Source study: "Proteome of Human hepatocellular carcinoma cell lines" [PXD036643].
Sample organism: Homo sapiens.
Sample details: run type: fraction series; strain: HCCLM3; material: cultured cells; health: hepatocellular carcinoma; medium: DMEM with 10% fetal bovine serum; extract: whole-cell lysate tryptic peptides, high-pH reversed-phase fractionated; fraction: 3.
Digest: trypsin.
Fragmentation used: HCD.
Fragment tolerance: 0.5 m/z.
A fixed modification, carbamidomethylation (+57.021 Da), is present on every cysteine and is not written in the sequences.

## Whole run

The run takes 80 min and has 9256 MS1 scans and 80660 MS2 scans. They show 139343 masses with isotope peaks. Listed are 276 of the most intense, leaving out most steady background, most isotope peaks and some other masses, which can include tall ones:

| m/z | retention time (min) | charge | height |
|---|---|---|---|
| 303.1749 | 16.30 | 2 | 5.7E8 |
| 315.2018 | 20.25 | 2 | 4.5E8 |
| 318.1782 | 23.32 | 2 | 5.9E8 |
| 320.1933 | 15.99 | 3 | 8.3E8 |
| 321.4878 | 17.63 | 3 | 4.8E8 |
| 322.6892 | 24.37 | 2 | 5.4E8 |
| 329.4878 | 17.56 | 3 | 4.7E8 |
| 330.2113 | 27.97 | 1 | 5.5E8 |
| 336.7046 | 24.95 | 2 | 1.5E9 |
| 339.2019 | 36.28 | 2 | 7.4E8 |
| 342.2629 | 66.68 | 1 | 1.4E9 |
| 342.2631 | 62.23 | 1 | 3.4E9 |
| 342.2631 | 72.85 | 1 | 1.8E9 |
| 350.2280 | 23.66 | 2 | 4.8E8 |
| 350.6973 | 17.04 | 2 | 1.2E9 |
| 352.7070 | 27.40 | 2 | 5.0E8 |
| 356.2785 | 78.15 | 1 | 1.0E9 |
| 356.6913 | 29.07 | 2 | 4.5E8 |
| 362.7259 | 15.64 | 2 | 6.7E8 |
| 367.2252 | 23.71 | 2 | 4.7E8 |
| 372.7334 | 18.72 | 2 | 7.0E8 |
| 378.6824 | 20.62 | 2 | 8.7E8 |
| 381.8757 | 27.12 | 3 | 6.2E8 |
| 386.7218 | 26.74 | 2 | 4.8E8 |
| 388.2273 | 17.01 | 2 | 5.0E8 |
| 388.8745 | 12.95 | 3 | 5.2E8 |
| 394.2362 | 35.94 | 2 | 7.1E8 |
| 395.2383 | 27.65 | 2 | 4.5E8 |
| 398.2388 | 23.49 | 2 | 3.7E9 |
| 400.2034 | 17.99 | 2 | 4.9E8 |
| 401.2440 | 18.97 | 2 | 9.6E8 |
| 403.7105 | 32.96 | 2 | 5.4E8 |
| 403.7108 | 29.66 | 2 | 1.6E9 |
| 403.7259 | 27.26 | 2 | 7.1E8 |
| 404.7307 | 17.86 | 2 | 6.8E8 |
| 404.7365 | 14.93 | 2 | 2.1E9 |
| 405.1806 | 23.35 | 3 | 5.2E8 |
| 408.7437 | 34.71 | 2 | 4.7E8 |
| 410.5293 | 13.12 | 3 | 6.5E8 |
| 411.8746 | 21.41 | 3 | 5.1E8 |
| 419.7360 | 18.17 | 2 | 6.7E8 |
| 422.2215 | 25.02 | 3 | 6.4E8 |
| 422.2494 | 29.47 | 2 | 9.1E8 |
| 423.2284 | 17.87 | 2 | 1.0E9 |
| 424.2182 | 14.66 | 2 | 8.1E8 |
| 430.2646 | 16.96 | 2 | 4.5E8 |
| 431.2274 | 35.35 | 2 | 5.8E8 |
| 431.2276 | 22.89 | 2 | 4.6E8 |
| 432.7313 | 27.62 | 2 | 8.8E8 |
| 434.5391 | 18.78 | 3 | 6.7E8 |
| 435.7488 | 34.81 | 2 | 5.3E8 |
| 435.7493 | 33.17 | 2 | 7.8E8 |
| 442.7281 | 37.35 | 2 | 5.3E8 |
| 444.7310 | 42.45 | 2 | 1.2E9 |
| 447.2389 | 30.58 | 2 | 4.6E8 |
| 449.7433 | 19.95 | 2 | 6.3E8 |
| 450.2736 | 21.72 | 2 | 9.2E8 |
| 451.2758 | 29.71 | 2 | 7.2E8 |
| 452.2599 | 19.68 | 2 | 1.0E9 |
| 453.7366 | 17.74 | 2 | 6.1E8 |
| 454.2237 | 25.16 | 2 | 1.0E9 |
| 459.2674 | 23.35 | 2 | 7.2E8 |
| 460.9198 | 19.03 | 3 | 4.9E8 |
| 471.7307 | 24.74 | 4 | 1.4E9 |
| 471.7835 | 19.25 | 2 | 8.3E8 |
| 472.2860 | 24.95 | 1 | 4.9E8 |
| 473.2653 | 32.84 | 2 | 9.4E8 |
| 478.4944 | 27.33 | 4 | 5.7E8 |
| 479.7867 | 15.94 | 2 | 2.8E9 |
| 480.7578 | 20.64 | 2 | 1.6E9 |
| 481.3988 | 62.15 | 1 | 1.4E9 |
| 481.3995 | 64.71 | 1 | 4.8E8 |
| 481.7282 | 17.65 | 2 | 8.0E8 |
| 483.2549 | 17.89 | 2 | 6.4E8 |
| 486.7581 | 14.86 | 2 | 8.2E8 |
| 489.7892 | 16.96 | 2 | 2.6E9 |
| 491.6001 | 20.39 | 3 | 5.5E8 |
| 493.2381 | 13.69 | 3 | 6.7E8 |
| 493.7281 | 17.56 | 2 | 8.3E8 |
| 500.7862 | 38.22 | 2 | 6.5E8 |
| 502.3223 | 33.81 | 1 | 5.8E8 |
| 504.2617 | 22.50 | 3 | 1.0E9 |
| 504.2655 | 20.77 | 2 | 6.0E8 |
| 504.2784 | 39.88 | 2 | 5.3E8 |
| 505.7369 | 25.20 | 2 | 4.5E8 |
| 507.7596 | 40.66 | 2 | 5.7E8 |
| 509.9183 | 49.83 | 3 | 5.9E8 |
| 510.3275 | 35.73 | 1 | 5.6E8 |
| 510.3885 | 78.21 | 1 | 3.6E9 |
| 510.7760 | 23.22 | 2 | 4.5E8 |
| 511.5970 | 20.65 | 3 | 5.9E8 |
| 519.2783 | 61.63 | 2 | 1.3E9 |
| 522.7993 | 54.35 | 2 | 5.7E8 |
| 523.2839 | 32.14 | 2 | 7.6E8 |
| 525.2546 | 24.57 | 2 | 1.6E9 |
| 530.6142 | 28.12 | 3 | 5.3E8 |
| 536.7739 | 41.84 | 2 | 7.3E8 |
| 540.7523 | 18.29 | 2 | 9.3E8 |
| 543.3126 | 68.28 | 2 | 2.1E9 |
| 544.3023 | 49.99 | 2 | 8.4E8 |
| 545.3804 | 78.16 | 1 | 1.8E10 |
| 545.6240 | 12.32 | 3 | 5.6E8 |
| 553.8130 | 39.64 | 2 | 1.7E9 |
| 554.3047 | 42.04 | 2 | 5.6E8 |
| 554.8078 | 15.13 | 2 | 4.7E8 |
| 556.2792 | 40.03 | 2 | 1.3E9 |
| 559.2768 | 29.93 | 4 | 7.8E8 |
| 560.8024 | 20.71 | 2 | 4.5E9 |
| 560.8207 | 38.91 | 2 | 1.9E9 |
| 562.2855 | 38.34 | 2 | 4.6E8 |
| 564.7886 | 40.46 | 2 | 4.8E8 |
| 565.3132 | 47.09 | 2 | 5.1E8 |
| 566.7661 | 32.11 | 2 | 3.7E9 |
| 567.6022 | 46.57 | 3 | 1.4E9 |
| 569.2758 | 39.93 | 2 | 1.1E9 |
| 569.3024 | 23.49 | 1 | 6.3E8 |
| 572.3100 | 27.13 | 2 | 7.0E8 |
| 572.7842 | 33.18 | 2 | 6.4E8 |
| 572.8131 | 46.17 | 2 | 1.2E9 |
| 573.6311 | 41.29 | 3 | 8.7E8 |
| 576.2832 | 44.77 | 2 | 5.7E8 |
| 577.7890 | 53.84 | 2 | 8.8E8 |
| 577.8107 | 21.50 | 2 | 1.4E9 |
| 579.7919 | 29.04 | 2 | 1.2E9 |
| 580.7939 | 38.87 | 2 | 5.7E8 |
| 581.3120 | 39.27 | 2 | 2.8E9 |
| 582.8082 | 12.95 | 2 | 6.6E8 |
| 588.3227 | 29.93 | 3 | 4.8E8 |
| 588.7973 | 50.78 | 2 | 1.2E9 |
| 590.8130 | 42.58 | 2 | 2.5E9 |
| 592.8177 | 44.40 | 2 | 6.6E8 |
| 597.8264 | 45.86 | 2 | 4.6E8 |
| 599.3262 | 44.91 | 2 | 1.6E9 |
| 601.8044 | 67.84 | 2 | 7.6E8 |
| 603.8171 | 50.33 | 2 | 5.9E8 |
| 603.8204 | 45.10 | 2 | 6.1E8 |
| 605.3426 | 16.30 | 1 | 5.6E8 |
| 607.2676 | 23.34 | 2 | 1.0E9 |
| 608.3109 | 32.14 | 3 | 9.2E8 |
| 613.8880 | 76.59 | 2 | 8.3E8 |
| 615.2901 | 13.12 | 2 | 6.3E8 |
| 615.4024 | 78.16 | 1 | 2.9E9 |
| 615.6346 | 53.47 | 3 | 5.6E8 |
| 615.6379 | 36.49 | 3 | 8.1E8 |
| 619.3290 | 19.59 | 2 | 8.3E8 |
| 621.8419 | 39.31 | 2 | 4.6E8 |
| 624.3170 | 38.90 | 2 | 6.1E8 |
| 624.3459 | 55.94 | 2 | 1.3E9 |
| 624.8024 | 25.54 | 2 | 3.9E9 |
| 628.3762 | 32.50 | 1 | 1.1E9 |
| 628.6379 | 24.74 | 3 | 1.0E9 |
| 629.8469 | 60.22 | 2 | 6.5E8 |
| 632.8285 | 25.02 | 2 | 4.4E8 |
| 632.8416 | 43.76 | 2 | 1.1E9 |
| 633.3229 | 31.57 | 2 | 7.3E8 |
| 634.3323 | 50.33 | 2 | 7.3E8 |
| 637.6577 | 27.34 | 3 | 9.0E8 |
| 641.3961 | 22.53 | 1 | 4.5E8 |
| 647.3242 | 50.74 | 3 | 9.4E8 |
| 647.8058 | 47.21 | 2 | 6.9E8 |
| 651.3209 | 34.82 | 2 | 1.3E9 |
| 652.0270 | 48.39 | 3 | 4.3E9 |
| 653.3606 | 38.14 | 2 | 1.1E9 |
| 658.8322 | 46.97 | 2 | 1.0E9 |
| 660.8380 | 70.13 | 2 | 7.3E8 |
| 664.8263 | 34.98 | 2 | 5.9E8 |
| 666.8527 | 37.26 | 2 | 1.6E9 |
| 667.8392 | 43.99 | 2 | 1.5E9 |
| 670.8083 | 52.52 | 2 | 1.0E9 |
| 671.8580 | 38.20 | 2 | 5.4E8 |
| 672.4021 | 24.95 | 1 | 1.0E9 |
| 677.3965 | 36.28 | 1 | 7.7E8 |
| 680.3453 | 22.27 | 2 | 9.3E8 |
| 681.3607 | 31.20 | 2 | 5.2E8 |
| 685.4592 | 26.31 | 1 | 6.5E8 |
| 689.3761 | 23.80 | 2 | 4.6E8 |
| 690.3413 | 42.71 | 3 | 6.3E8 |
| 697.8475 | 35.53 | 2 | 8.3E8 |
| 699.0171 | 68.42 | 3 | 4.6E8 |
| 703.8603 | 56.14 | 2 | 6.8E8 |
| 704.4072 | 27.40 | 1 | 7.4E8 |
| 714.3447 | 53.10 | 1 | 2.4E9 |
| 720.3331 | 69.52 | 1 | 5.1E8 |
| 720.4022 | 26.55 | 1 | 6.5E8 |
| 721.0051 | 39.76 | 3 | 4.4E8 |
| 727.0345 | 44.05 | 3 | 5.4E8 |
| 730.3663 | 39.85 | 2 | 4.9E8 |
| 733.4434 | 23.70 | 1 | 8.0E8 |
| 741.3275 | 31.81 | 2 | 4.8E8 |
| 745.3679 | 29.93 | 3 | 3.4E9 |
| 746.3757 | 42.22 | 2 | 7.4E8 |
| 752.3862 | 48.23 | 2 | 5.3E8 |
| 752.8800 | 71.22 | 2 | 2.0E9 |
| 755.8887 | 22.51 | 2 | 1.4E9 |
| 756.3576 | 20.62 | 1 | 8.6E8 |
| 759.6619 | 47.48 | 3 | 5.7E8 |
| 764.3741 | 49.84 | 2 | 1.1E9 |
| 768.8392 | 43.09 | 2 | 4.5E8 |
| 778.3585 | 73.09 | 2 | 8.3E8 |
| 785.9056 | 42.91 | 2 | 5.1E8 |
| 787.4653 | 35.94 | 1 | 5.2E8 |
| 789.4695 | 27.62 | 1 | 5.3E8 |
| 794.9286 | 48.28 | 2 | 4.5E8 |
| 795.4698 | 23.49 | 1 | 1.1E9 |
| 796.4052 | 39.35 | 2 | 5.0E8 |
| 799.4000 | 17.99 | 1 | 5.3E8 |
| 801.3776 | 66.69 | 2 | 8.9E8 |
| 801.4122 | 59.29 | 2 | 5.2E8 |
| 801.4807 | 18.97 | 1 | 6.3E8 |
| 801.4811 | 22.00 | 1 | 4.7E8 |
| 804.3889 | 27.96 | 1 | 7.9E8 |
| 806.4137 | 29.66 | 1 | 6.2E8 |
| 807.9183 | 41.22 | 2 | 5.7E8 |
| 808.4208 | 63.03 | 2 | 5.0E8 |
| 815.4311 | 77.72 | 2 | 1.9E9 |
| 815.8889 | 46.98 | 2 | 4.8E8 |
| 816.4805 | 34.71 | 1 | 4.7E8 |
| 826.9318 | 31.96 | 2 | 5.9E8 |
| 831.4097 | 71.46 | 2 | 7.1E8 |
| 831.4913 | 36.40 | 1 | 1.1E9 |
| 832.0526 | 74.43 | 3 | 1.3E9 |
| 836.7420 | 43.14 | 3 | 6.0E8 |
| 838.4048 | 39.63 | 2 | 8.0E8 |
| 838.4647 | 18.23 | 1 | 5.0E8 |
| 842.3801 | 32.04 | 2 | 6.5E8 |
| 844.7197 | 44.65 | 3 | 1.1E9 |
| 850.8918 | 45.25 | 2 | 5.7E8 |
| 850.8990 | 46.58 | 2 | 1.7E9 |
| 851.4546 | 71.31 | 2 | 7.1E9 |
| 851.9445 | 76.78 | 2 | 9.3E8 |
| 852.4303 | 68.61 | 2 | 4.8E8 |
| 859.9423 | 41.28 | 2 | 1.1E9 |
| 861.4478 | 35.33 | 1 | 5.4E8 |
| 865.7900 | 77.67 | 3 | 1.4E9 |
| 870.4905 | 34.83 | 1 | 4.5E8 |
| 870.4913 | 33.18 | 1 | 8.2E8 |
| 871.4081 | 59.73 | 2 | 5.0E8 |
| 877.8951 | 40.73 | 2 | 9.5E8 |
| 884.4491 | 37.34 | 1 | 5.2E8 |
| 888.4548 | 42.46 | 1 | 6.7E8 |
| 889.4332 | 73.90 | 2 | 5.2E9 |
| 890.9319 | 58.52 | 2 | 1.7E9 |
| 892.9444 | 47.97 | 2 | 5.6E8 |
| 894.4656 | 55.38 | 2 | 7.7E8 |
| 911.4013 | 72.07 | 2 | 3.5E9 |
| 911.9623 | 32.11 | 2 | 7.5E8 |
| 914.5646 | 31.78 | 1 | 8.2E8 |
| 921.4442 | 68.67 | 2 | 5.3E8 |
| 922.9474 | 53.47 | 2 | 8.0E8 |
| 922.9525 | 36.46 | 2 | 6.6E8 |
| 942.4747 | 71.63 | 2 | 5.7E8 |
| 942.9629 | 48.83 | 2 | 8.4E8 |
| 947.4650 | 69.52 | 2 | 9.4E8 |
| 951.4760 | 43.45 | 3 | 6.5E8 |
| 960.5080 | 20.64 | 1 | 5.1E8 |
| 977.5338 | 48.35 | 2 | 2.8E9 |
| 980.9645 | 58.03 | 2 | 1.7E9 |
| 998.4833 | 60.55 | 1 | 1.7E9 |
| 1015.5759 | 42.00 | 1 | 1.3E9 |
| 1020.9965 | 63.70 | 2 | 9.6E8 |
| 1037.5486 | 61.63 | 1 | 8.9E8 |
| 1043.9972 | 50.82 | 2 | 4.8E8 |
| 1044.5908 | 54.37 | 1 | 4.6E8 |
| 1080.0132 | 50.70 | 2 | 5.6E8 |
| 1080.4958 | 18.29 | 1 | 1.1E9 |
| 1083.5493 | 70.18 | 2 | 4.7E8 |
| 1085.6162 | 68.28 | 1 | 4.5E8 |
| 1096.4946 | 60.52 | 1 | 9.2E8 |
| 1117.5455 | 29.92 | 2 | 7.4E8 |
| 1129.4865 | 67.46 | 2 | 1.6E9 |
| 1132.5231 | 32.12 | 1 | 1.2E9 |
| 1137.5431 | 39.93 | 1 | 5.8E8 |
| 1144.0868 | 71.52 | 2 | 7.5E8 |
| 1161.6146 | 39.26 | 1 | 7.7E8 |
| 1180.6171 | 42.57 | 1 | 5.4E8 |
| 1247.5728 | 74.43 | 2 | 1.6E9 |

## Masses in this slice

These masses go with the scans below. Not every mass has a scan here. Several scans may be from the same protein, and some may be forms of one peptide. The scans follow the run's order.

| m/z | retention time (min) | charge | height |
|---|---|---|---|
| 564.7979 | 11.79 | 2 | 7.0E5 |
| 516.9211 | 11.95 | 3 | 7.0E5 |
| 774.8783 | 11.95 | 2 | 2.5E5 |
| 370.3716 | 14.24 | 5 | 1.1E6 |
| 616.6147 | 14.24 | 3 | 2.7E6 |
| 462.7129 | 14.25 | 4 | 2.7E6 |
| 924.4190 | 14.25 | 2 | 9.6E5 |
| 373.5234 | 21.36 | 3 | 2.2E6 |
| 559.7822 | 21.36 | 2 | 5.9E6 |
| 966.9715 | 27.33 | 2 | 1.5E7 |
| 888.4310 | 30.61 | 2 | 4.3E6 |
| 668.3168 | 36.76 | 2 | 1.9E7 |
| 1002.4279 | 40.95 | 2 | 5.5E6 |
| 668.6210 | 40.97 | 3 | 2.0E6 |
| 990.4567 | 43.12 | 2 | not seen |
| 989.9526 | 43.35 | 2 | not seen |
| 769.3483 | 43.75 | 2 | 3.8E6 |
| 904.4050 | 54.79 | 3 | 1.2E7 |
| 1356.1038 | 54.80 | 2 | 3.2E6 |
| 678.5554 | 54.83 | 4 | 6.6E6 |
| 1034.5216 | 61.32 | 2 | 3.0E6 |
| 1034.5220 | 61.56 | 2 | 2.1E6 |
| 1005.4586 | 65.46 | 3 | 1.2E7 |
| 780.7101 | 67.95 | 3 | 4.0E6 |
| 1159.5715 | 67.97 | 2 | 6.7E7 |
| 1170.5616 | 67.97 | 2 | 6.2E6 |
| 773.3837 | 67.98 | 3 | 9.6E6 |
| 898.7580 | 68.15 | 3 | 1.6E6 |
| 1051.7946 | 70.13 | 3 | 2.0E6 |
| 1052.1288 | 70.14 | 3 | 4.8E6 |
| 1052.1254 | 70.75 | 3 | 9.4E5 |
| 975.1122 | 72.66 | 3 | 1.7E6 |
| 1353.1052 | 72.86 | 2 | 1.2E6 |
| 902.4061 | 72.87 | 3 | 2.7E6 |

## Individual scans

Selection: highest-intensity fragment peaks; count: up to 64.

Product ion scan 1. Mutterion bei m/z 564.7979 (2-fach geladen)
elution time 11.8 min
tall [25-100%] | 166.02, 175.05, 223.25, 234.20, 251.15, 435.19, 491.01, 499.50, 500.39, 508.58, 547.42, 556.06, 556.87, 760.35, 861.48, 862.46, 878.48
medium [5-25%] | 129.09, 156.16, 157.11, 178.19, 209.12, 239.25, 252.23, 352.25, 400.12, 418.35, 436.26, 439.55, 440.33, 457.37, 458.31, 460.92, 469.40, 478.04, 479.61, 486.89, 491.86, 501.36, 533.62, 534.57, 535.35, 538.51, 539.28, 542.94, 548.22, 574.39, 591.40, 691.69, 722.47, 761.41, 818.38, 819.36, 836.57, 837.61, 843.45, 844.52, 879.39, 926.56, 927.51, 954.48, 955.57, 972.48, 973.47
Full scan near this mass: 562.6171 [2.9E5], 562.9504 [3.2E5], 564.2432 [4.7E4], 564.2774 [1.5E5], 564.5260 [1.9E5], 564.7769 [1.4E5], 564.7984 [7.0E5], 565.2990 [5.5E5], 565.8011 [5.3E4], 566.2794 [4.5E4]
Peak assignments: 175.05 is y1 +R, 435.19 is y3 +PY, 591.40 is y4 +R, 878.48 is y7 +TGE, 508.58 is y8²⁺ +H, 251.15 is b2 +LH, 352.25 is b3 +T, 954.48 is b8, 157.11 is y1-H2O, 760.35 is y6-NH3, 556.06 is prec-H2O²⁺, 761.41 is y6-NH3 isotope, 879.39 is y7 isotope
Shortlist: {"LHTGERPYR": "50%", "IHTGERPYR": "50%"}
These differ only by I and L, which have the same mass.

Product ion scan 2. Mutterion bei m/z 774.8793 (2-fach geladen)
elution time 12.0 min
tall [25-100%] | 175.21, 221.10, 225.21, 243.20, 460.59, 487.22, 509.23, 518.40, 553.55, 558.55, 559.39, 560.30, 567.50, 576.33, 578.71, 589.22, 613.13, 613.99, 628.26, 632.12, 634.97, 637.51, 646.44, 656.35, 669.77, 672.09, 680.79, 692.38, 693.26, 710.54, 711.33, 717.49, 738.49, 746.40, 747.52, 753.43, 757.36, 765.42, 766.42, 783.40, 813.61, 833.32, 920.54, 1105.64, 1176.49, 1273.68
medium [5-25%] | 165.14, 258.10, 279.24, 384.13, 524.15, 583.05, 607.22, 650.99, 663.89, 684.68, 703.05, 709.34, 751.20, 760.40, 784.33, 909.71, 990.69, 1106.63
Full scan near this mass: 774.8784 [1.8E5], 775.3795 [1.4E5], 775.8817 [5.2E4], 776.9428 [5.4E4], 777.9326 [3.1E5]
Peak assignments: 175.21 is y1 +R, 559.39 is y5, 646.44 is y6 +S, 783.40 is y7 +H, 920.54 is y8 +H, 1105.64 is y10 +GQ, 553.55 is y10²⁺, 1273.68 is y12 +PA, 637.51 is y12²⁺, 672.09 is y13-H2O²⁺, 258.10 is b3-H2O, 784.33 is y7 isotope
Shortlist: {"STSPAGQHHSPISSR": "99%"}

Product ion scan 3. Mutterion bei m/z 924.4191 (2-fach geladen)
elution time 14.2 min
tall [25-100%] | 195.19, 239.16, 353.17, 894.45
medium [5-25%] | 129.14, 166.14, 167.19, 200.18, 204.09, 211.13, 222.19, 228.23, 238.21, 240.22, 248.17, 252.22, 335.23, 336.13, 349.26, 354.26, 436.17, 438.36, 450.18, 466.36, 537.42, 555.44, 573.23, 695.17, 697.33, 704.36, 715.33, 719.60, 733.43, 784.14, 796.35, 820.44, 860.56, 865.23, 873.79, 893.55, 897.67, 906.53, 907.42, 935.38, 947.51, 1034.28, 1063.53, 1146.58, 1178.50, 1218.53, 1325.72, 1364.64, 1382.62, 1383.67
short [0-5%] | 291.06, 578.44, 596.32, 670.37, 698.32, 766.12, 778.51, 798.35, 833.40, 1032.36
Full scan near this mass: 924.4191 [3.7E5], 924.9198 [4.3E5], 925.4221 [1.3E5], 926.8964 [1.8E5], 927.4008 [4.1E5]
Peak assignments: 248.17 is y2 +TK, 349.26 is y3 +T, 436.17 is y4 +S, 573.23 is y5 +H, 733.43 is y6 +C, 820.44 is y7 +S, 935.38 is y8 +D, 1063.53 is y9 +K, 1178.50 is y10 +D, 1325.72 is y11 +F, 1382.62 is y12 +G, 239.16 is b2 +TH, 353.17 is b3 +N, 466.36 is b4 +I, 670.37 is b6 +GF, 129.14 is y1-H2O, 715.33 is y6-H2O, 1364.64 is y12-H2O, 335.23 is b3-H2O, 211.13 is a2, 438.36 is a4, 354.26 is b3 isotope, 1383.67 is y12 isotope
Shortlist: {"THNIGFDKDSCHSTTK": "99%"}

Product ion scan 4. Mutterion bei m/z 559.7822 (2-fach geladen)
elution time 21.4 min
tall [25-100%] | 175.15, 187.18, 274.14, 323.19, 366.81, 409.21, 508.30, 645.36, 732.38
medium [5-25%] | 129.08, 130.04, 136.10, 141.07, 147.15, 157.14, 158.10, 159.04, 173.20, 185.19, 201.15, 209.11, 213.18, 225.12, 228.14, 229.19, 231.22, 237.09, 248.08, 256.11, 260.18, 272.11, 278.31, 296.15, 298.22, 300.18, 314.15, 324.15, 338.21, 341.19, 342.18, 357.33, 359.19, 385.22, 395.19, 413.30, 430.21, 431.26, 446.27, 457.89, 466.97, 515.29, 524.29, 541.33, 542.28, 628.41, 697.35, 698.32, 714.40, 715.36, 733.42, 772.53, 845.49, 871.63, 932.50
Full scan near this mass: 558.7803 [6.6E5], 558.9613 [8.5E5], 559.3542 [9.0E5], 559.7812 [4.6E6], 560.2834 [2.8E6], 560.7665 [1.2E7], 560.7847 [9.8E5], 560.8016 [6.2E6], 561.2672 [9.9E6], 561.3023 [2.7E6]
Peak assignments: 175.15 is y1 +R, 338.21 is y2 +Y, 409.21 is y3 +A, 508.30 is y4 +V, 645.36 is y5 +H, 323.19 is y5²⁺, 732.38 is y6 +S, 366.81 is y6²⁺, 845.49 is y7 +I, 932.50 is y8 +S, 466.97 is y8²⁺, 524.29 is y9²⁺ +D, 187.18 is b2 +AD, 274.14 is b3 +S, 157.14 is y1-H2O, 628.41 is y5-NH3, 714.40 is y6-H2O, 715.36 is y6-NH3, 457.89 is y8-H2O²⁺, 256.11 is b3-H2O, 359.19 is a4, 446.27 is a5, 136.10 is imm Y, 733.42 is y6 isotope
Shortlist: {"ADSISHVAYR": "99%"}

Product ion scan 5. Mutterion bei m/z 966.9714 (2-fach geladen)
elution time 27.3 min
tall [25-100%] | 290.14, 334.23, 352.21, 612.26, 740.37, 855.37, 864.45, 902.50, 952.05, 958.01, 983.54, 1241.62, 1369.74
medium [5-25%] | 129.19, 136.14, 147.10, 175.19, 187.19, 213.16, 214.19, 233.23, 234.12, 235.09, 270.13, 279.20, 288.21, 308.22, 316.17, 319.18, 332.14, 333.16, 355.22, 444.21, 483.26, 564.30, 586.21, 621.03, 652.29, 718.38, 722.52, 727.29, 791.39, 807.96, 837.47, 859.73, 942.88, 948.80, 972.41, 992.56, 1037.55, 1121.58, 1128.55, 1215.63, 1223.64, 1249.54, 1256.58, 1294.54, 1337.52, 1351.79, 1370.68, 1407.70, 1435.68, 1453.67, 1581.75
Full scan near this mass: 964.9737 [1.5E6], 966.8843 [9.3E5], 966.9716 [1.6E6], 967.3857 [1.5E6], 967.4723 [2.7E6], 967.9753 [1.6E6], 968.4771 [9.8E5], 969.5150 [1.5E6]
Peak assignments: 147.10 is y1 +K, 333.16 is y2 +W, 718.38 is y5 +KEQ, 855.37 is y6 +D(+21.98), 983.54 is y7 +K, 1256.58 is y10 +GTD, 1369.74 is y11 +L, 1581.75 is y13 +PD, 791.39 is y13²⁺, 352.21 is b3 +TLH, 564.30 is b5 +PD, 1215.63 is b11, 129.19 is y1-H2O, 316.17 is y2-NH3, 444.21 is y3-NH3, 837.47 is y6-H2O, 334.23 is b3-H2O, 187.19 is a2, 958.01 is prec-H2O²⁺, 1370.68 is y11 isotope
Shortlist: {"TLHPDLGTDKDKEQWK + a sodium ion in place of a proton (+21.982 Da) (site open)": "90%"}

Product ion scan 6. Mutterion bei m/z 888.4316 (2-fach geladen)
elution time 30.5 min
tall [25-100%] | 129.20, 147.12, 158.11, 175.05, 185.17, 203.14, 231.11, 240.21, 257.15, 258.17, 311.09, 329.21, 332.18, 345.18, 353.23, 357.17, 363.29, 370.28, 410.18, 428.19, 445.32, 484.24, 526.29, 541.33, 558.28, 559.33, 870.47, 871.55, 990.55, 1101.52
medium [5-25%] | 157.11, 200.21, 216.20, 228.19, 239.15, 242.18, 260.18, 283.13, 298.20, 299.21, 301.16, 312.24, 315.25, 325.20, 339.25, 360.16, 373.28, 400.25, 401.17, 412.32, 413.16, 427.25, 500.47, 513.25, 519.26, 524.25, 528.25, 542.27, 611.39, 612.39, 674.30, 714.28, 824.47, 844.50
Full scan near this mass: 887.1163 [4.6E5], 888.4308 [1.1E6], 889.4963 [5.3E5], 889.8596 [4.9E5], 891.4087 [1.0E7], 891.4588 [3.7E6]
Peak assignments: 147.12 is y1 +K, 445.32 is y4 +LNA, 559.33 is y5 +N, 674.30 is y6 +D, 990.55 is y10, 231.11 is b2 +MV, 360.16 is b3 +E, 129.20 is y1-H2O, 200.21 is y2-H2O, 427.25 is y4-H2O, 1101.52 is y11-NH3, 203.14 is a2, 332.18 is y3 or a3, 541.33 is y5-H2O or b5-H2O
Shortlist: {"MVEQAVQTGSADNLNAK": "99%"}

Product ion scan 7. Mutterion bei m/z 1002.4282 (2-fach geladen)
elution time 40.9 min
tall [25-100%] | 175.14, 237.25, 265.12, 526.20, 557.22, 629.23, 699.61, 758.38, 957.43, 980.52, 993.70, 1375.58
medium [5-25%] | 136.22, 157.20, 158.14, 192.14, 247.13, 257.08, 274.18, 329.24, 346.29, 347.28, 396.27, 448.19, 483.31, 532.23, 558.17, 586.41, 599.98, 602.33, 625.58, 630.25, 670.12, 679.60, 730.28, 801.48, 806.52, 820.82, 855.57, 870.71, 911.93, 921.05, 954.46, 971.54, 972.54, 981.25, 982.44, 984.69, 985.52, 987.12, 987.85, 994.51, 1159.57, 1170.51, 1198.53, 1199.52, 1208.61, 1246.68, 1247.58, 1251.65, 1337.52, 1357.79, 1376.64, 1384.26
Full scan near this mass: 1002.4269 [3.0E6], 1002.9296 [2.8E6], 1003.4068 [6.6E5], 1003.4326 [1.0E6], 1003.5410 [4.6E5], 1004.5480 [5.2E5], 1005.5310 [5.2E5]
Peak assignments: 175.14 is y1 +R, 274.18 is y2 +V, 806.52 is y6, 1159.57 is y9 +HSE, 1246.68 is y10 +S, 1375.58 is y11 +E, 820.82 is y13²⁺ +QD(+21.98), 870.71 is y14²⁺ +V, 921.05 is y15²⁺ +T, 265.12 is b2 +YT, 629.23 is b5 +VQD(+21.98), 758.38 is b6 +E, 982.44 is b8 +SH, 1198.53 is b10 +SE, 599.98 is b10²⁺, 157.20 is y1-H2O, 158.14 is y1-NH3, 602.33 is y5-H2O, 247.13 is b2-H2O, 346.29 is b3-H2O, 237.25 is a2, 730.28 is a6, 993.70 is prec-H2O²⁺, 630.25 is b5 isotope, 1199.52 is b10 isotope, 1247.58 is y10 isotope, 1376.64 is y11 isotope
Shortlist: {"YTVQDESHSEWVSCVR with a sodium ion in place of a proton (+21.982 Da) (unlocalised)": "90%"}

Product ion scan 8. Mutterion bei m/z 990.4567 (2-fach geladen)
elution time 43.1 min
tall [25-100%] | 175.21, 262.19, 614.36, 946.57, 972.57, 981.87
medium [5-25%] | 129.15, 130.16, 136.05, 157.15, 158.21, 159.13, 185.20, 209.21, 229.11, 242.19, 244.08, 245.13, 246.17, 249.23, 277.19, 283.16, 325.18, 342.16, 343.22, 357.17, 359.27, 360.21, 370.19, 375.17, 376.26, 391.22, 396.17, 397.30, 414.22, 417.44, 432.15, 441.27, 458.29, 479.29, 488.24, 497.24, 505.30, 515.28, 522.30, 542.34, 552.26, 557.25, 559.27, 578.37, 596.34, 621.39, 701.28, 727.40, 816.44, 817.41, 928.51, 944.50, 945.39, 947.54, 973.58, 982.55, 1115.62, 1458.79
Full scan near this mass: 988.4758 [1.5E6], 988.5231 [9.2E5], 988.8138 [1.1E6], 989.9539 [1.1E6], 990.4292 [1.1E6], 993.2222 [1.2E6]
Peak assignments: 175.21 is y1 +R, 262.19 is y2 +S, 391.22 is y3 +E, 621.39 is y5 +TE, 522.30 is b4, 816.44 is b6 +MY, 944.50 is b7 +Q, 157.15 is y1-H2O, 244.08 is y2-H2O, 245.13 is y2-NH3, 277.19 is b2-NH3, 505.30 is b4-NH3, 129.15 is a1, 136.05 is imm Y, 159.13 is imm W, 817.41 is b6 isotope
Shortlist: {"RHVEMYQWVETEESR with an M+1 precursor": "99%"}

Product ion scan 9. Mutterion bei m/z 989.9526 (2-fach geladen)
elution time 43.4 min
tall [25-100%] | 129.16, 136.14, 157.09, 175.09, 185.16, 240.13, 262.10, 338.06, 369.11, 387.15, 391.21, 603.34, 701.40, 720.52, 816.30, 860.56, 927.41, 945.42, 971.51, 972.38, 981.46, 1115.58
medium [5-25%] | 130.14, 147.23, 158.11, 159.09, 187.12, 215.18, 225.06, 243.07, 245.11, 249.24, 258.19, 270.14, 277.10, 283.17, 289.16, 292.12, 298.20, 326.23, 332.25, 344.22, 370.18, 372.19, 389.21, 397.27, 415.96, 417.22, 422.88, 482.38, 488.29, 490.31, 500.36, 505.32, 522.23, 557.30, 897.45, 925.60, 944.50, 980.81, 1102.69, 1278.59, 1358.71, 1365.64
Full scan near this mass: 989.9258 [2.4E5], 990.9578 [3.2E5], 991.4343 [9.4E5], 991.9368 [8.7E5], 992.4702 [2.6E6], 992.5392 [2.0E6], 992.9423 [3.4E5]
Peak assignments: 175.09 is y1 +R, 262.10 is y2 +S, 391.21 is y3 +E, 522.23 is b4, 816.30 is b6 +MY, 944.50 is b7 +Q, 1358.71 is b10 +WVE, 157.09 is y1-H2O, 245.11 is y2-NH3, 277.10 is b2-NH3, 505.32 is b4-NH3, 927.41 is b7-NH3, 129.16 is a1, 980.81 is prec-H2O²⁺, 136.14 is imm Y, 159.09 is imm W
Shortlist: {"RHVEMYQWVETEESR": "99%"}

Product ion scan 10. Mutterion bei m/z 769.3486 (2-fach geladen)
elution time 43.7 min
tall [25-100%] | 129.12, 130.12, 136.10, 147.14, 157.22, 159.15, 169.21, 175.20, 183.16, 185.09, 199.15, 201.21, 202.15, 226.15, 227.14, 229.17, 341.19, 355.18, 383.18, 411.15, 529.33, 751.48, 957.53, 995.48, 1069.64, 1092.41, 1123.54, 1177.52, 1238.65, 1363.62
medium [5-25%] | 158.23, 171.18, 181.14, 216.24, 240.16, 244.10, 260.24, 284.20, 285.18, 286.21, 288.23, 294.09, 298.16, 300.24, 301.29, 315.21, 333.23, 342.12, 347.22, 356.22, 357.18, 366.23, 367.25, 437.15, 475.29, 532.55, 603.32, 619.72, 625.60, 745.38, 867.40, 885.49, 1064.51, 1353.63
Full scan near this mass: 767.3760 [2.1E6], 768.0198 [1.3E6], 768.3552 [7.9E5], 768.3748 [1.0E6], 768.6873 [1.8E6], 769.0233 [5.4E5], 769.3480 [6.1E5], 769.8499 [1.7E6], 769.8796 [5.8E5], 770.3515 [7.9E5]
Peak assignments: 147.14 is y1 +K, 333.23 is y2 +W, 995.48 is y7, 1123.54 is y8 +K, 1238.65 is y9 +D, 619.72 is y9²⁺, 1353.63 is y10 +D, 185.09 is b2 +IA, 300.24 is b3 +D, 957.53 is b8, 603.32 is b10²⁺ +TF, 129.12 is y1-H2O, 315.21 is y2-H2O, 157.22 is a2, 136.10 is imm Y, 159.15 is imm W
Shortlist: {"IADDKYNDTFWK and a sodium ion in place of a proton (+21.982 Da), position not fixed by the fragments": "90%"}

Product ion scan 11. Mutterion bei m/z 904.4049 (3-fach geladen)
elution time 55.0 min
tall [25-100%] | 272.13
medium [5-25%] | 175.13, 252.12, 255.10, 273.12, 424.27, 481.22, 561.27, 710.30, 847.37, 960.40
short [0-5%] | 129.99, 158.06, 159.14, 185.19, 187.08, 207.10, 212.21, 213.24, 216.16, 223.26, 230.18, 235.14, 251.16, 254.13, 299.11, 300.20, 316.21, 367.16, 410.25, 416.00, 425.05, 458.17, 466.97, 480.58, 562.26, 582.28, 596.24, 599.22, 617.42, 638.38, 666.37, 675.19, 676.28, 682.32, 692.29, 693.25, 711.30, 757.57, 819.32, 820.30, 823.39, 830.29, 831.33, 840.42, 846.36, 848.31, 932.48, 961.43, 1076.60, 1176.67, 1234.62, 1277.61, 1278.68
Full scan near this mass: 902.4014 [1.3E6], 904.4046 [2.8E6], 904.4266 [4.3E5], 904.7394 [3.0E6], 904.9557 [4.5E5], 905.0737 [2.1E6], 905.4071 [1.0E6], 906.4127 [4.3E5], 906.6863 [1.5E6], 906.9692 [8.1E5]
Peak assignments: 175.13 is y1 +R, 272.13 is y2 +P, 458.17 is y4 +AD, 757.57 is y7 +SVI, 1234.62 is y11, 252.12 is b2 +HN, 481.22 is b4 +ND, 582.28 is b5 +T, 710.30 is b6 +Q, 847.37 is b7 +H, 424.27 is b7²⁺, 960.40 is b8 +I, 638.38 is b10²⁺ +WE, 254.13 is y2-H2O, 235.14 is b2-NH3, 692.29 is b6-H2O, 830.29 is b7-NH3, 819.32 is a7, 159.14 is imm W, 711.30 is b6 isotope, 848.31 is b7 isotope, 961.43 is b8 isotope
Shortlist: {"HNNDTQHIWESDSNEFSVIADPR": "99%"}

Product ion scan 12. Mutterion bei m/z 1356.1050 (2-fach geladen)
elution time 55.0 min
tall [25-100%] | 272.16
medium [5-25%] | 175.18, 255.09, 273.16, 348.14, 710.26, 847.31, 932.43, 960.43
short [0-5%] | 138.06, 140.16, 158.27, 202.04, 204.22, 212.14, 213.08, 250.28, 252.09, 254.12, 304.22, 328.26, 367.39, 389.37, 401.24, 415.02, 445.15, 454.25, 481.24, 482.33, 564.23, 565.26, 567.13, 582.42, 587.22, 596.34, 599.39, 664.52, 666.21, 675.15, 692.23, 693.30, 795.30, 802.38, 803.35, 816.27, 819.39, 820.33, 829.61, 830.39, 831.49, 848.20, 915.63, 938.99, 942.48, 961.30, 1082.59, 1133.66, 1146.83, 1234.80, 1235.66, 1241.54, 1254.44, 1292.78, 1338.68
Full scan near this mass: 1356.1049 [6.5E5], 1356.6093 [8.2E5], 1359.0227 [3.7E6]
Same neutral mass as scan 11, at another charge and at about the same time. Recurring here: that scan's b2, b4, b5, b6, b7, b8, y1 and y2.
Peak assignments: 175.18 is y1 +R, 272.16 is y2 +P, 252.09 is b2 +HN, 481.24 is b4 +ND, 582.42 is b5 +T, 710.26 is b6 +Q, 847.31 is b7 +H, 960.43 is b8 +I, 254.12 is y2-H2O, 255.09 is y2-NH3, 348.14 is b3-H2O, 564.23 is b5-H2O, 693.30 is b6-NH3, 830.39 is b7-NH3, 819.39 is a7, 932.43 is a8, 831.49 is b7-NH3 isotope, 848.20 is b7 isotope, 961.30 is b8 isotope
Shortlist: {"HNNDTQHIWESDSNEFSVIADPR": "99%"}

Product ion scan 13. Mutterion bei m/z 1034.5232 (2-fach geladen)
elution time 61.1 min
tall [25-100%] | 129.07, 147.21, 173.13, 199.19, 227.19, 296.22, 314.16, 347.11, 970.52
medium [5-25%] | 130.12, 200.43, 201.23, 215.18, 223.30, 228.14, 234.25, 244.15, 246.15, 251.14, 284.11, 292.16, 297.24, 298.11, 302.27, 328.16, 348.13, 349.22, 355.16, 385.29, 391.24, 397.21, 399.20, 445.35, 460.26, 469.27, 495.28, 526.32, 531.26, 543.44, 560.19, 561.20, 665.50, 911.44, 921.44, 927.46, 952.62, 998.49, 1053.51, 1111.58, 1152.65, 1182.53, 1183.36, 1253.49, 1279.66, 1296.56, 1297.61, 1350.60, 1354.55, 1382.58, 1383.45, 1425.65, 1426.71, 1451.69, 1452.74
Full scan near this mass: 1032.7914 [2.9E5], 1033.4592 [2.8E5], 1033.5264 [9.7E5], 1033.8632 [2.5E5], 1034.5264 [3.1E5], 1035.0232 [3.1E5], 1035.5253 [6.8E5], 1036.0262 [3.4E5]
Peak assignments: 147.21 is y1 +K, 246.15 is y2 +V, 347.11 is y3 +T, 460.26 is y4 +L, 911.44 is y8, 998.49 is y9 +S, 1111.58 is y10 +L, 1182.53 is y11 +A, 1296.56 is y12 +N, 1425.65 is y13 +E, 921.44 is y17²⁺, 227.19 is b2 +LI, 314.16 is b3 +S, 129.07 is y1-H2O, 296.22 is b3-H2O, 1053.51 is b10-NH3, 199.19 is a2, 399.20 is a4, 1183.36 is y11 isotope, 1297.61 is y12 isotope
Shortlist: {"LISLTDENALSGNEELTVK with a sodium ion in place of a proton (+21.982 Da) (unlocalised)": "90%"}

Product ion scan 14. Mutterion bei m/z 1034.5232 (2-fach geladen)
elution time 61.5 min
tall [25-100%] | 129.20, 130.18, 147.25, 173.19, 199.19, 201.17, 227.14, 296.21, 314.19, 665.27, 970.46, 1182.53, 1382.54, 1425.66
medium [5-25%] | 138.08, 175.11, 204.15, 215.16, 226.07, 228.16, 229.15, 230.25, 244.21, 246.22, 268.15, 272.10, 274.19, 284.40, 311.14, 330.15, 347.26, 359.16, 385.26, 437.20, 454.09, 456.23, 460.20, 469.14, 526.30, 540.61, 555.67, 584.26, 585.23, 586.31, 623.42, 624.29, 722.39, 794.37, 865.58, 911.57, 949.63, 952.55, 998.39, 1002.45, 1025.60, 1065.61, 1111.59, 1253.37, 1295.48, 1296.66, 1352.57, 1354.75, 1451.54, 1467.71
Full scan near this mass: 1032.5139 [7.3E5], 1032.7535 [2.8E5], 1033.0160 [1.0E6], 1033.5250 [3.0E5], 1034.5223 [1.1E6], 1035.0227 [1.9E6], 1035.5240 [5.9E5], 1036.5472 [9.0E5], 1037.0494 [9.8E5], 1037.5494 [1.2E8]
Peak assignments: none made
Shortlist: unknown

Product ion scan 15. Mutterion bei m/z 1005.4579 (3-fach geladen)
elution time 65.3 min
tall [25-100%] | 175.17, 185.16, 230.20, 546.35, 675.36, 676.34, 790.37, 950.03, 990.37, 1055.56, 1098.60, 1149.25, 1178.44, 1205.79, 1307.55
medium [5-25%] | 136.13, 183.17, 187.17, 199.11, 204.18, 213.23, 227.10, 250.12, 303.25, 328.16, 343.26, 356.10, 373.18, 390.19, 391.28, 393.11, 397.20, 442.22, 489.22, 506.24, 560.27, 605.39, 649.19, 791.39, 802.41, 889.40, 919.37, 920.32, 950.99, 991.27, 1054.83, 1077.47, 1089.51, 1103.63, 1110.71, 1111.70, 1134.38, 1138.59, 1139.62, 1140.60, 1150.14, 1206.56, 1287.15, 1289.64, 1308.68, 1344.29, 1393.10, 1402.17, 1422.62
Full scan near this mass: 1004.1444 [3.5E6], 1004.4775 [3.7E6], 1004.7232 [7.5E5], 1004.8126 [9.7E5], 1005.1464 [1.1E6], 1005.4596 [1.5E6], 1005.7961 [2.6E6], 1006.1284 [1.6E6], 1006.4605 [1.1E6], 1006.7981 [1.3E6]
Peak assignments: 175.17 is y1 +R, 303.25 is y2 +Q, 390.19 is y3 +S, 489.22 is y4 +V, 546.35 is y5 +G, 675.36 is y6 +E, 790.37 is y7 +D, 919.37 is y8 +E, 990.37 is y9 +A, 1077.47 is y10 +S, 1178.44 is y11 +T, 1307.55 is y12 +E, 950.03 is y17²⁺, 1054.83 is y19²⁺ +PL, 1098.60 is y20²⁺ +S, 1149.25 is y21²⁺ +T, 1205.79 is y22²⁺ +L, 1287.15 is y23²⁺ +Y, 1344.29 is y24²⁺ +N, 213.23 is b2 +VL, 328.16 is b3 +D, 442.22 is b4 +N, 605.39 is b5 +Y, 373.18 is y3-NH3, 1089.51 is y20-H2O²⁺, 802.41 is b7-NH3, 889.40 is b8-NH3, 185.16 is a2, 136.13 is imm Y, 676.34 is y6 isotope, 791.39 is y7 isotope, 920.32 is y8 isotope, 991.27 is y9 isotope, 1308.68 is y12 isotope
Shortlist: {"VLDNYLTSPLPEEVDETSAEDEGVSQR + a sodium ion in place of a proton (+21.982 Da) (site open)": "90%"}

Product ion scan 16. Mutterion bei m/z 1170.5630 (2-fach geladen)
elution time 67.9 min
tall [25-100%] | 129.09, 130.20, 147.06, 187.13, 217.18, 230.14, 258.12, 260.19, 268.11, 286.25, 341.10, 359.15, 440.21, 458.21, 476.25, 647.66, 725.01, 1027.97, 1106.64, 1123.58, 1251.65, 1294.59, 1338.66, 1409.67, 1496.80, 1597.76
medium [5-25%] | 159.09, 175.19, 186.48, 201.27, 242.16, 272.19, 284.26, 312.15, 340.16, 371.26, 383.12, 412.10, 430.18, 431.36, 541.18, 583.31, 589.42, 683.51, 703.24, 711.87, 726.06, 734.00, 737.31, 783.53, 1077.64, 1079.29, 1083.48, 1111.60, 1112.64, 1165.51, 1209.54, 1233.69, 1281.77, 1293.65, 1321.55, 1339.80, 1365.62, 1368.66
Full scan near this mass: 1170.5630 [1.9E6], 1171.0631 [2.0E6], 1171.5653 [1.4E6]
Peak assignments: 147.06 is y1 +K, 260.19 is y2 +L, 476.25 is y4 +SE, 589.42 is y5 +L, 1251.65 is y11, 1338.66 is y12 +S, 1409.67 is y13 +A, 1496.80 is y14 +S, 1597.76 is y15 +T, 1027.97 is y19²⁺, 1077.64 is y20²⁺ +V, 187.13 is b2 +GE, 286.25 is b3 +V, 383.12 is b4 +P, 129.09 is y1-H2O, 242.16 is y2-H2O, 371.26 is y3-H2O, 458.21 is y4-H2O, 1233.69 is y11-H2O, 1321.55 is y12-NH3, 268.11 is b3-H2O, 159.09 is a2, 258.12 is a3, 1339.80 is y12 isotope
Shortlist: {"GEVPCTVTSASPLEEATLSELK with a sodium ion in place of a proton (+21.982 Da); the site is not settled": "90%"}

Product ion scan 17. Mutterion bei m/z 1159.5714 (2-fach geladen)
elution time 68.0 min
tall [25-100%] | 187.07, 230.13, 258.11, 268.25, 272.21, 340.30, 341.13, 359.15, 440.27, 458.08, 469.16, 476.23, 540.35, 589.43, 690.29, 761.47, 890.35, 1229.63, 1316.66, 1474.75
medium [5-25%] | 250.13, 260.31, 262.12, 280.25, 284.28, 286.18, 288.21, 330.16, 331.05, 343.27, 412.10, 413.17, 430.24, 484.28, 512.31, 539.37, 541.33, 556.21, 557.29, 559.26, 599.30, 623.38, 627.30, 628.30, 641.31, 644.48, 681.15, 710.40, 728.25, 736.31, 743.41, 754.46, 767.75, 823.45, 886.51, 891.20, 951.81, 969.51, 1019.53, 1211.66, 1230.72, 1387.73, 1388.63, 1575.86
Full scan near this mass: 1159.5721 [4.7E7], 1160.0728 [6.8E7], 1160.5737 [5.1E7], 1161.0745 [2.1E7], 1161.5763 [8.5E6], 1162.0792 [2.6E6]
Against scan 16, this peptide measures about 21.98 Da lighter. Recurring here: that scan's b2, b3, y2, y4 and y5. Moved by the same mass: scan 16's y11 to 1229.63, y12 to 1316.66, y13 to 1387.73, y14 to 1474.75, y15 to 1575.86.
Peak assignments: 260.31 is y2 +LK, 476.23 is y4 +SE, 589.43 is y5 +L, 690.29 is y6 +T, 761.47 is y7 +A, 890.35 is y8 +E, 1019.53 is y9 +E, 1229.63 is y11 +PL, 1316.66 is y12 +S, 1387.73 is y13 +A, 1474.75 is y14 +S, 1575.86 is y15 +T, 187.07 is b2 +GE, 286.18 is b3 +V, 1211.66 is y11-H2O, 258.11 is a3, 743.41 is y7-H2O or b7, 891.20 is y8 isotope, 1230.72 is y11 isotope, 1388.63 is y13 isotope
Shortlist: {"GEVPCTVTSASPLEEATLSELK": "99%"}

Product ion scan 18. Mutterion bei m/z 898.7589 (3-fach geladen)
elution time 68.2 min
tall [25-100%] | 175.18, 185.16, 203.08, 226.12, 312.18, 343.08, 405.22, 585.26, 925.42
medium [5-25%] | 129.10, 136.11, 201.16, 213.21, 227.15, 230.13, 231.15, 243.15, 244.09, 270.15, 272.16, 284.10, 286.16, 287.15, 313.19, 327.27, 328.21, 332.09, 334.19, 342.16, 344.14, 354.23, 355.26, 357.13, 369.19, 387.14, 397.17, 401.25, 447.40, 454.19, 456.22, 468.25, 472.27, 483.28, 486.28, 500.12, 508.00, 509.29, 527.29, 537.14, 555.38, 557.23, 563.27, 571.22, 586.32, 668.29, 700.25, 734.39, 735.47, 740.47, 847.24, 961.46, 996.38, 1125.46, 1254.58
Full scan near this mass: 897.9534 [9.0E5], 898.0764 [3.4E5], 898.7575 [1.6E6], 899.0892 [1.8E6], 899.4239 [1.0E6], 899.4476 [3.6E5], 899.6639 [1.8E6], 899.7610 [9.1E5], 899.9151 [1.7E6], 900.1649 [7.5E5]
Peak assignments: 175.18 is y1 +R, 312.18 is y2 +H, 585.26 is y5 +GTD, 700.25 is y6 +N(+0.98), 925.42 is y8 +PQ, 996.38 is y9 +A, 1125.46 is y10 +E, 563.27 is y10²⁺, 1254.58 is y11 +E, 740.47 is y13²⁺ +PK, 203.08 is b2 +DS, 405.22 is b4 +SD, 185.16 is b2-H2O, 272.16 is b3-H2O, 387.14 is b4-H2O, 500.12 is b5-H2O, 557.23 is b6-H2O, 586.32 is y5 isotope
Shortlist: {"DSSDIGWVLELPKEEAPQN(+0.98)GTDHR": "85%", "something unlisted": "15%"}

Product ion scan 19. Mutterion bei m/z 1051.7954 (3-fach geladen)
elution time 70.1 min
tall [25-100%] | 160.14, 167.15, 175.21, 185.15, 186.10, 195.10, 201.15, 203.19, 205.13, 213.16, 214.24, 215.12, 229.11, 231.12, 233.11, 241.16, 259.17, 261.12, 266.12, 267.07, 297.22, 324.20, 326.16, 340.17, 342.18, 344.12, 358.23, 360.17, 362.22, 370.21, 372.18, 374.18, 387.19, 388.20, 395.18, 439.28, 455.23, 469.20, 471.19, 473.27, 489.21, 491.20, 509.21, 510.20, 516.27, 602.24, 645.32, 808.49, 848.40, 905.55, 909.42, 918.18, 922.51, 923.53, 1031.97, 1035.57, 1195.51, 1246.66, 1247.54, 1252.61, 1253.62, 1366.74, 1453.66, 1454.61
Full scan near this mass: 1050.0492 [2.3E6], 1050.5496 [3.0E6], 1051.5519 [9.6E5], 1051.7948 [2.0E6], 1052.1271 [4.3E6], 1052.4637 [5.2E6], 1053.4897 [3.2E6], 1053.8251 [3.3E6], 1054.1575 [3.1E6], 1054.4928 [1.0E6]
Peak assignments: 175.21 is y1 +R, 387.19 is y3 +LV, 516.27 is y4 +E, 645.32 is y5 +E, 808.49 is y6 +Y, 922.51 is y7 +N, 1035.57 is y8 +I, 1195.51 is y9 +C, 1252.61 is y10 +G, 1366.74 is y11 +N, 1453.66 is y12 +S, 918.18 is y15²⁺ +HED, 233.11 is b2 +MT, 362.22 is b3 +E, 491.20 is b4 +E, 848.40 is b7 +EVE, 215.12 is b2-H2O, 344.12 is b3-H2O, 602.24 is b5-H2O, 205.13 is a2, 923.53 is y7 isotope, 1253.62 is y10 isotope, 1454.61 is y12 isotope
Shortlist: {"MTEEEVEMLVAGHEDSNGCINYEELVR": "99%"}

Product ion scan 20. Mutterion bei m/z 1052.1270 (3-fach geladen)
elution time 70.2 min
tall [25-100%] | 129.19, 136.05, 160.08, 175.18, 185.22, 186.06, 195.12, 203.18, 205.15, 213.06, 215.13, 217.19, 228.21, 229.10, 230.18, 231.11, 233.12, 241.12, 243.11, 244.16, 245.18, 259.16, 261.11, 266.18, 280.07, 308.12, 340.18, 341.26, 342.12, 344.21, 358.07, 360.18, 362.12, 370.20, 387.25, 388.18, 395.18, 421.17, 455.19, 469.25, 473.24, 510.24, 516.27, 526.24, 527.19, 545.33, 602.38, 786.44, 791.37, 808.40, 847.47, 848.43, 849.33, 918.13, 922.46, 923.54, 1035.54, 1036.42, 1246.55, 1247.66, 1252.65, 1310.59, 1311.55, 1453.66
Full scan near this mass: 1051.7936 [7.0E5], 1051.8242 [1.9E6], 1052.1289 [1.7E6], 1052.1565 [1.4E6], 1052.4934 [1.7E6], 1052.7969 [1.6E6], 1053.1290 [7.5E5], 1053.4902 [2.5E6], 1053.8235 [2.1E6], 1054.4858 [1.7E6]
Peak assignments: 175.18 is y1 +R, 387.25 is y3 +LV, 516.27 is y4 +E, 808.40 is y6 +YE, 922.46 is y7 +N, 1035.54 is y8 +I, 1252.65 is y10 +GC, 233.12 is b2 +MT, 362.12 is b3 +E, 848.43 is b7, 791.37 is y6-NH3, 215.13 is b2-H2O, 205.15 is a2, 136.05 is imm Y, 923.54 is y7 isotope, 1036.42 is y8 isotope
Shortlist: {"MTEEEVEMLVAGHEDSN(+0.98)GCINYEELVR": "35%", "something unlisted": "65%"}

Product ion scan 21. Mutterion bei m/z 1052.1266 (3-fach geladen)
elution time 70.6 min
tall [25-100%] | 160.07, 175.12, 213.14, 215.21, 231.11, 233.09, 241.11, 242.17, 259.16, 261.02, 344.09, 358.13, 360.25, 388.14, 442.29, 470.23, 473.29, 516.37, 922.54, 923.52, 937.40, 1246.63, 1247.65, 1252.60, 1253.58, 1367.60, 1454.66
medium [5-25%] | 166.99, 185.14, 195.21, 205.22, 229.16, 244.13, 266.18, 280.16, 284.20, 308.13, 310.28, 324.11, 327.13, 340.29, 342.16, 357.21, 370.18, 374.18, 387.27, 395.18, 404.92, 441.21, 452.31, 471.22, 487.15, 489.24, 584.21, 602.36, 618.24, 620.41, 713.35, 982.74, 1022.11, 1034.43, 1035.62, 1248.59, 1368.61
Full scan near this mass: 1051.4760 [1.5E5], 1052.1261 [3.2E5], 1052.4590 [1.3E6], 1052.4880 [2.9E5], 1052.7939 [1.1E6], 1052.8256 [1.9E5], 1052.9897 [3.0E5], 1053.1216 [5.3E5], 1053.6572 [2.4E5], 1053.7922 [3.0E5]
Peak assignments: 175.12 is y1 +R, 387.27 is y3 +LV, 516.37 is y4 +E, 404.92 is y6²⁺ +YE, 922.54 is y7 +N, 1035.62 is y8 +I, 1252.60 is y10 +GC, 1367.60 is y11 +N(+0.98), 1454.66 is y12 +S, 982.74 is y17²⁺, 233.09 is b2 +MT, 360.25 is b6²⁺, 370.18 is y3-NH3, 344.09 is b3-H2O, 1246.63 is b22-H2O²⁺, 1253.58 is y10 isotope, 1368.61 is y11 isotope
Shortlist: {"MTEEEVEMLVAGHEDSN(+0.98)GCINYEELVR": "40%", "something unlisted": "60%"}

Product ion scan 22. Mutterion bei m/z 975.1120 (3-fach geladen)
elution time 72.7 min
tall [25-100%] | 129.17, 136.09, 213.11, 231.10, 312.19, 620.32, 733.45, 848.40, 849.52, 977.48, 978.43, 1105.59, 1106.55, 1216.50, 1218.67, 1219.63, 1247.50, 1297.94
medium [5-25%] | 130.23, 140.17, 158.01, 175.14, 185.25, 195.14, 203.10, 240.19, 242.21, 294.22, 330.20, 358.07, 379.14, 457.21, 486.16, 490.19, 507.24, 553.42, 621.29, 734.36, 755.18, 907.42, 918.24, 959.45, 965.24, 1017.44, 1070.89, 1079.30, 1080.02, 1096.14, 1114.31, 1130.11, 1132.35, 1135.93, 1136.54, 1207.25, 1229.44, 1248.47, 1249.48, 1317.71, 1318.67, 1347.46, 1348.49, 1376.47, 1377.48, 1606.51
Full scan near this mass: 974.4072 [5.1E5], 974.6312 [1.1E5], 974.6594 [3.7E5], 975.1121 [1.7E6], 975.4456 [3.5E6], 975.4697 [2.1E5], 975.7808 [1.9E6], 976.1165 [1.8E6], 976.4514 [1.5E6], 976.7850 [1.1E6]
Peak assignments: none made
Shortlist: no reliable match

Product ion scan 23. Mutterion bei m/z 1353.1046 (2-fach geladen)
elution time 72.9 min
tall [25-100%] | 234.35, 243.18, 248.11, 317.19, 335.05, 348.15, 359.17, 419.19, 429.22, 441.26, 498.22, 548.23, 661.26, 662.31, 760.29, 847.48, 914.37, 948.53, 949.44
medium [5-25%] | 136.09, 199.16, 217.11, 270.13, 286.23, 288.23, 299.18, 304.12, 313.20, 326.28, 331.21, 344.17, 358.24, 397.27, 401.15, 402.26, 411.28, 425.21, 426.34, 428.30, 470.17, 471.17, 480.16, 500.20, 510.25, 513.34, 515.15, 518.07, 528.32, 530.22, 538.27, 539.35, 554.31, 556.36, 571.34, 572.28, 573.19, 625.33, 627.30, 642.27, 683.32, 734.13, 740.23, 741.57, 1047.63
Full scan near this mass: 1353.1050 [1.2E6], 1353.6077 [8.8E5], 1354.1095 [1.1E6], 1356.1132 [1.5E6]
Peak assignments: 234.35 is y2 +SK, 348.15 is y3 +N, 419.19 is y4 +A, 548.23 is y5 +E, 661.26 is y6 +L, 760.29 is y7 +V, 847.48 is y8 +S, 948.53 is y9 +T, 1047.63 is y10 +V, 248.11 is b2 +CS, 335.05 is b3 +S, 498.22 is b4 +Y, 217.11 is y2-NH3, 331.21 is y3-NH3, 401.15 is y4-H2O, 402.26 is y4-NH3, 530.22 is y5-H2O, 317.19 is b3-H2O, 480.16 is b4-H2O, 470.17 is a4, 136.09 is imm Y, 662.31 is y6 isotope, 949.44 is y9 isotope
Shortlist: {"CSSYSESSEAAQLEEVTSVLEANSK": "99%"}

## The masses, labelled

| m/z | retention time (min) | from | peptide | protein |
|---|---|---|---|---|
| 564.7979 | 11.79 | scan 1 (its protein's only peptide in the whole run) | LHTGERPYR (I or L uncertain) | ZNF408 (or a close relative) (rests on one peptide) |
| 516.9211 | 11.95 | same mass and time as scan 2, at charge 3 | STSPAGQHHSPISSR | ZC3H13 |
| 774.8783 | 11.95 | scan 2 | STSPAGQHHSPISSR | ZC3H13 |
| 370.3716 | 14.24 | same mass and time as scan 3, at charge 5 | THNIGFDKDSCHSTTK | NOL8 |
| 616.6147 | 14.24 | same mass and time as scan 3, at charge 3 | THNIGFDKDSCHSTTK | NOL8 |
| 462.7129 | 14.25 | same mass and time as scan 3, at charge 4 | THNIGFDKDSCHSTTK | NOL8 |
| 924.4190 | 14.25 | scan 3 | THNIGFDKDSCHSTTK | NOL8 |
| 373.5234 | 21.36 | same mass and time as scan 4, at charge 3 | ADSISHVAYR | TRRAP |
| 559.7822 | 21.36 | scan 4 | ADSISHVAYR | TRRAP |
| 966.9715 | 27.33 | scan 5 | TLHPDLGTDKDKEQWK, carrying a sodium ion in place of a proton (+21.982 Da) at an undetermined site | LDHA |
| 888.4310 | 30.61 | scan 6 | MVEQAVQTGSADNLNAK | LSM14B |
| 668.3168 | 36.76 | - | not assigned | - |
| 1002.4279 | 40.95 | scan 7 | YTVQDESHSEWVSCVR with a sodium ion in place of a proton (+21.982 Da); the site is not settled | RACK1 |
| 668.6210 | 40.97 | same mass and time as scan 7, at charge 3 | YTVQDESHSEWVSCVR plus a sodium ion in place of a proton (+21.982 Da), site not determined | RACK1 |
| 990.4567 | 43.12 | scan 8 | RHVEMYQWVETEESR with an M+1 precursor | TMEM43 |
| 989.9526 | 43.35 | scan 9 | RHVEMYQWVETEESR | TMEM43 |
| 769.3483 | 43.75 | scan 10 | IADDKYNDTFWK + a sodium ion in place of a proton (+21.982 Da) (site open) | HSP90B1 |
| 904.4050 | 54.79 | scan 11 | HNNDTQHIWESDSNEFSVIADPR | HSP90B1 |
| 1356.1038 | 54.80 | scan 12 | HNNDTQHIWESDSNEFSVIADPR | HSP90B1 |
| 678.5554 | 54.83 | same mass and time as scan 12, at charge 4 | HNNDTQHIWESDSNEFSVIADPR | HSP90B1 |
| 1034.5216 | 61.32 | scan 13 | LISLTDENALSGNEELTVK, carrying a sodium ion in place of a proton (+21.982 Da) at an undetermined site | HSP90B1 |
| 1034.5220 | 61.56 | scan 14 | not assigned | - |
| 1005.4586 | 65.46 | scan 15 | VLDNYLTSPLPEEVDETSAEDEGVSQR and a sodium ion in place of a proton (+21.982 Da), position not fixed by the fragments | CLIC1 |
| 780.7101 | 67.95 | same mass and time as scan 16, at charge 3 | GEVPCTVTSASPLEEATLSELK + a sodium ion in place of a proton (+21.982 Da) (site open) | ATP5PO |
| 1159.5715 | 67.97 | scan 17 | GEVPCTVTSASPLEEATLSELK | ATP5PO |
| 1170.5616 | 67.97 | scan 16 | GEVPCTVTSASPLEEATLSELK and a sodium ion in place of a proton (+21.982 Da), position not fixed by the fragments | ATP5PO |
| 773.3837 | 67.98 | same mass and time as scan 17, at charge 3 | GEVPCTVTSASPLEEATLSELK | ATP5PO |
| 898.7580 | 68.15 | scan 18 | DSSDIGWVLELPKEEAPQN(+0.98)GTDHR | FAM83G |
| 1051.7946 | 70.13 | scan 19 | MTEEEVEMLVAGHEDSNGCINYEELVR | a variant or close relative of MYL6 |
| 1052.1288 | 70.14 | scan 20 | MTEEEVEMLVAGHEDSN(+0.98)GCINYEELVR (only a guess) | a variant or close relative of MYL6, if the peptide is right |
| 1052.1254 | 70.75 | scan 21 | MTEEEVEMLVAGHEDSN(+0.98)GCINYEELVR (only a guess) | a variant or close relative of MYL6, if the peptide is right |
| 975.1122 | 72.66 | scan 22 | not assigned | - |
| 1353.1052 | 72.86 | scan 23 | CSSYSESSEAAQLEEVTSVLEANSK | WAPL |
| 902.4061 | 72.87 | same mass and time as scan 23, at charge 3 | CSSYSESSEAAQLEEVTSVLEANSK | WAPL |

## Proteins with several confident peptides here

- Scans 10, 11, 12 and 13: 3 peptides of Endoplasmin (HSP90B1, P14625). These scans cover residues 117-135, 215-237 and 475-486 of its 803 residues.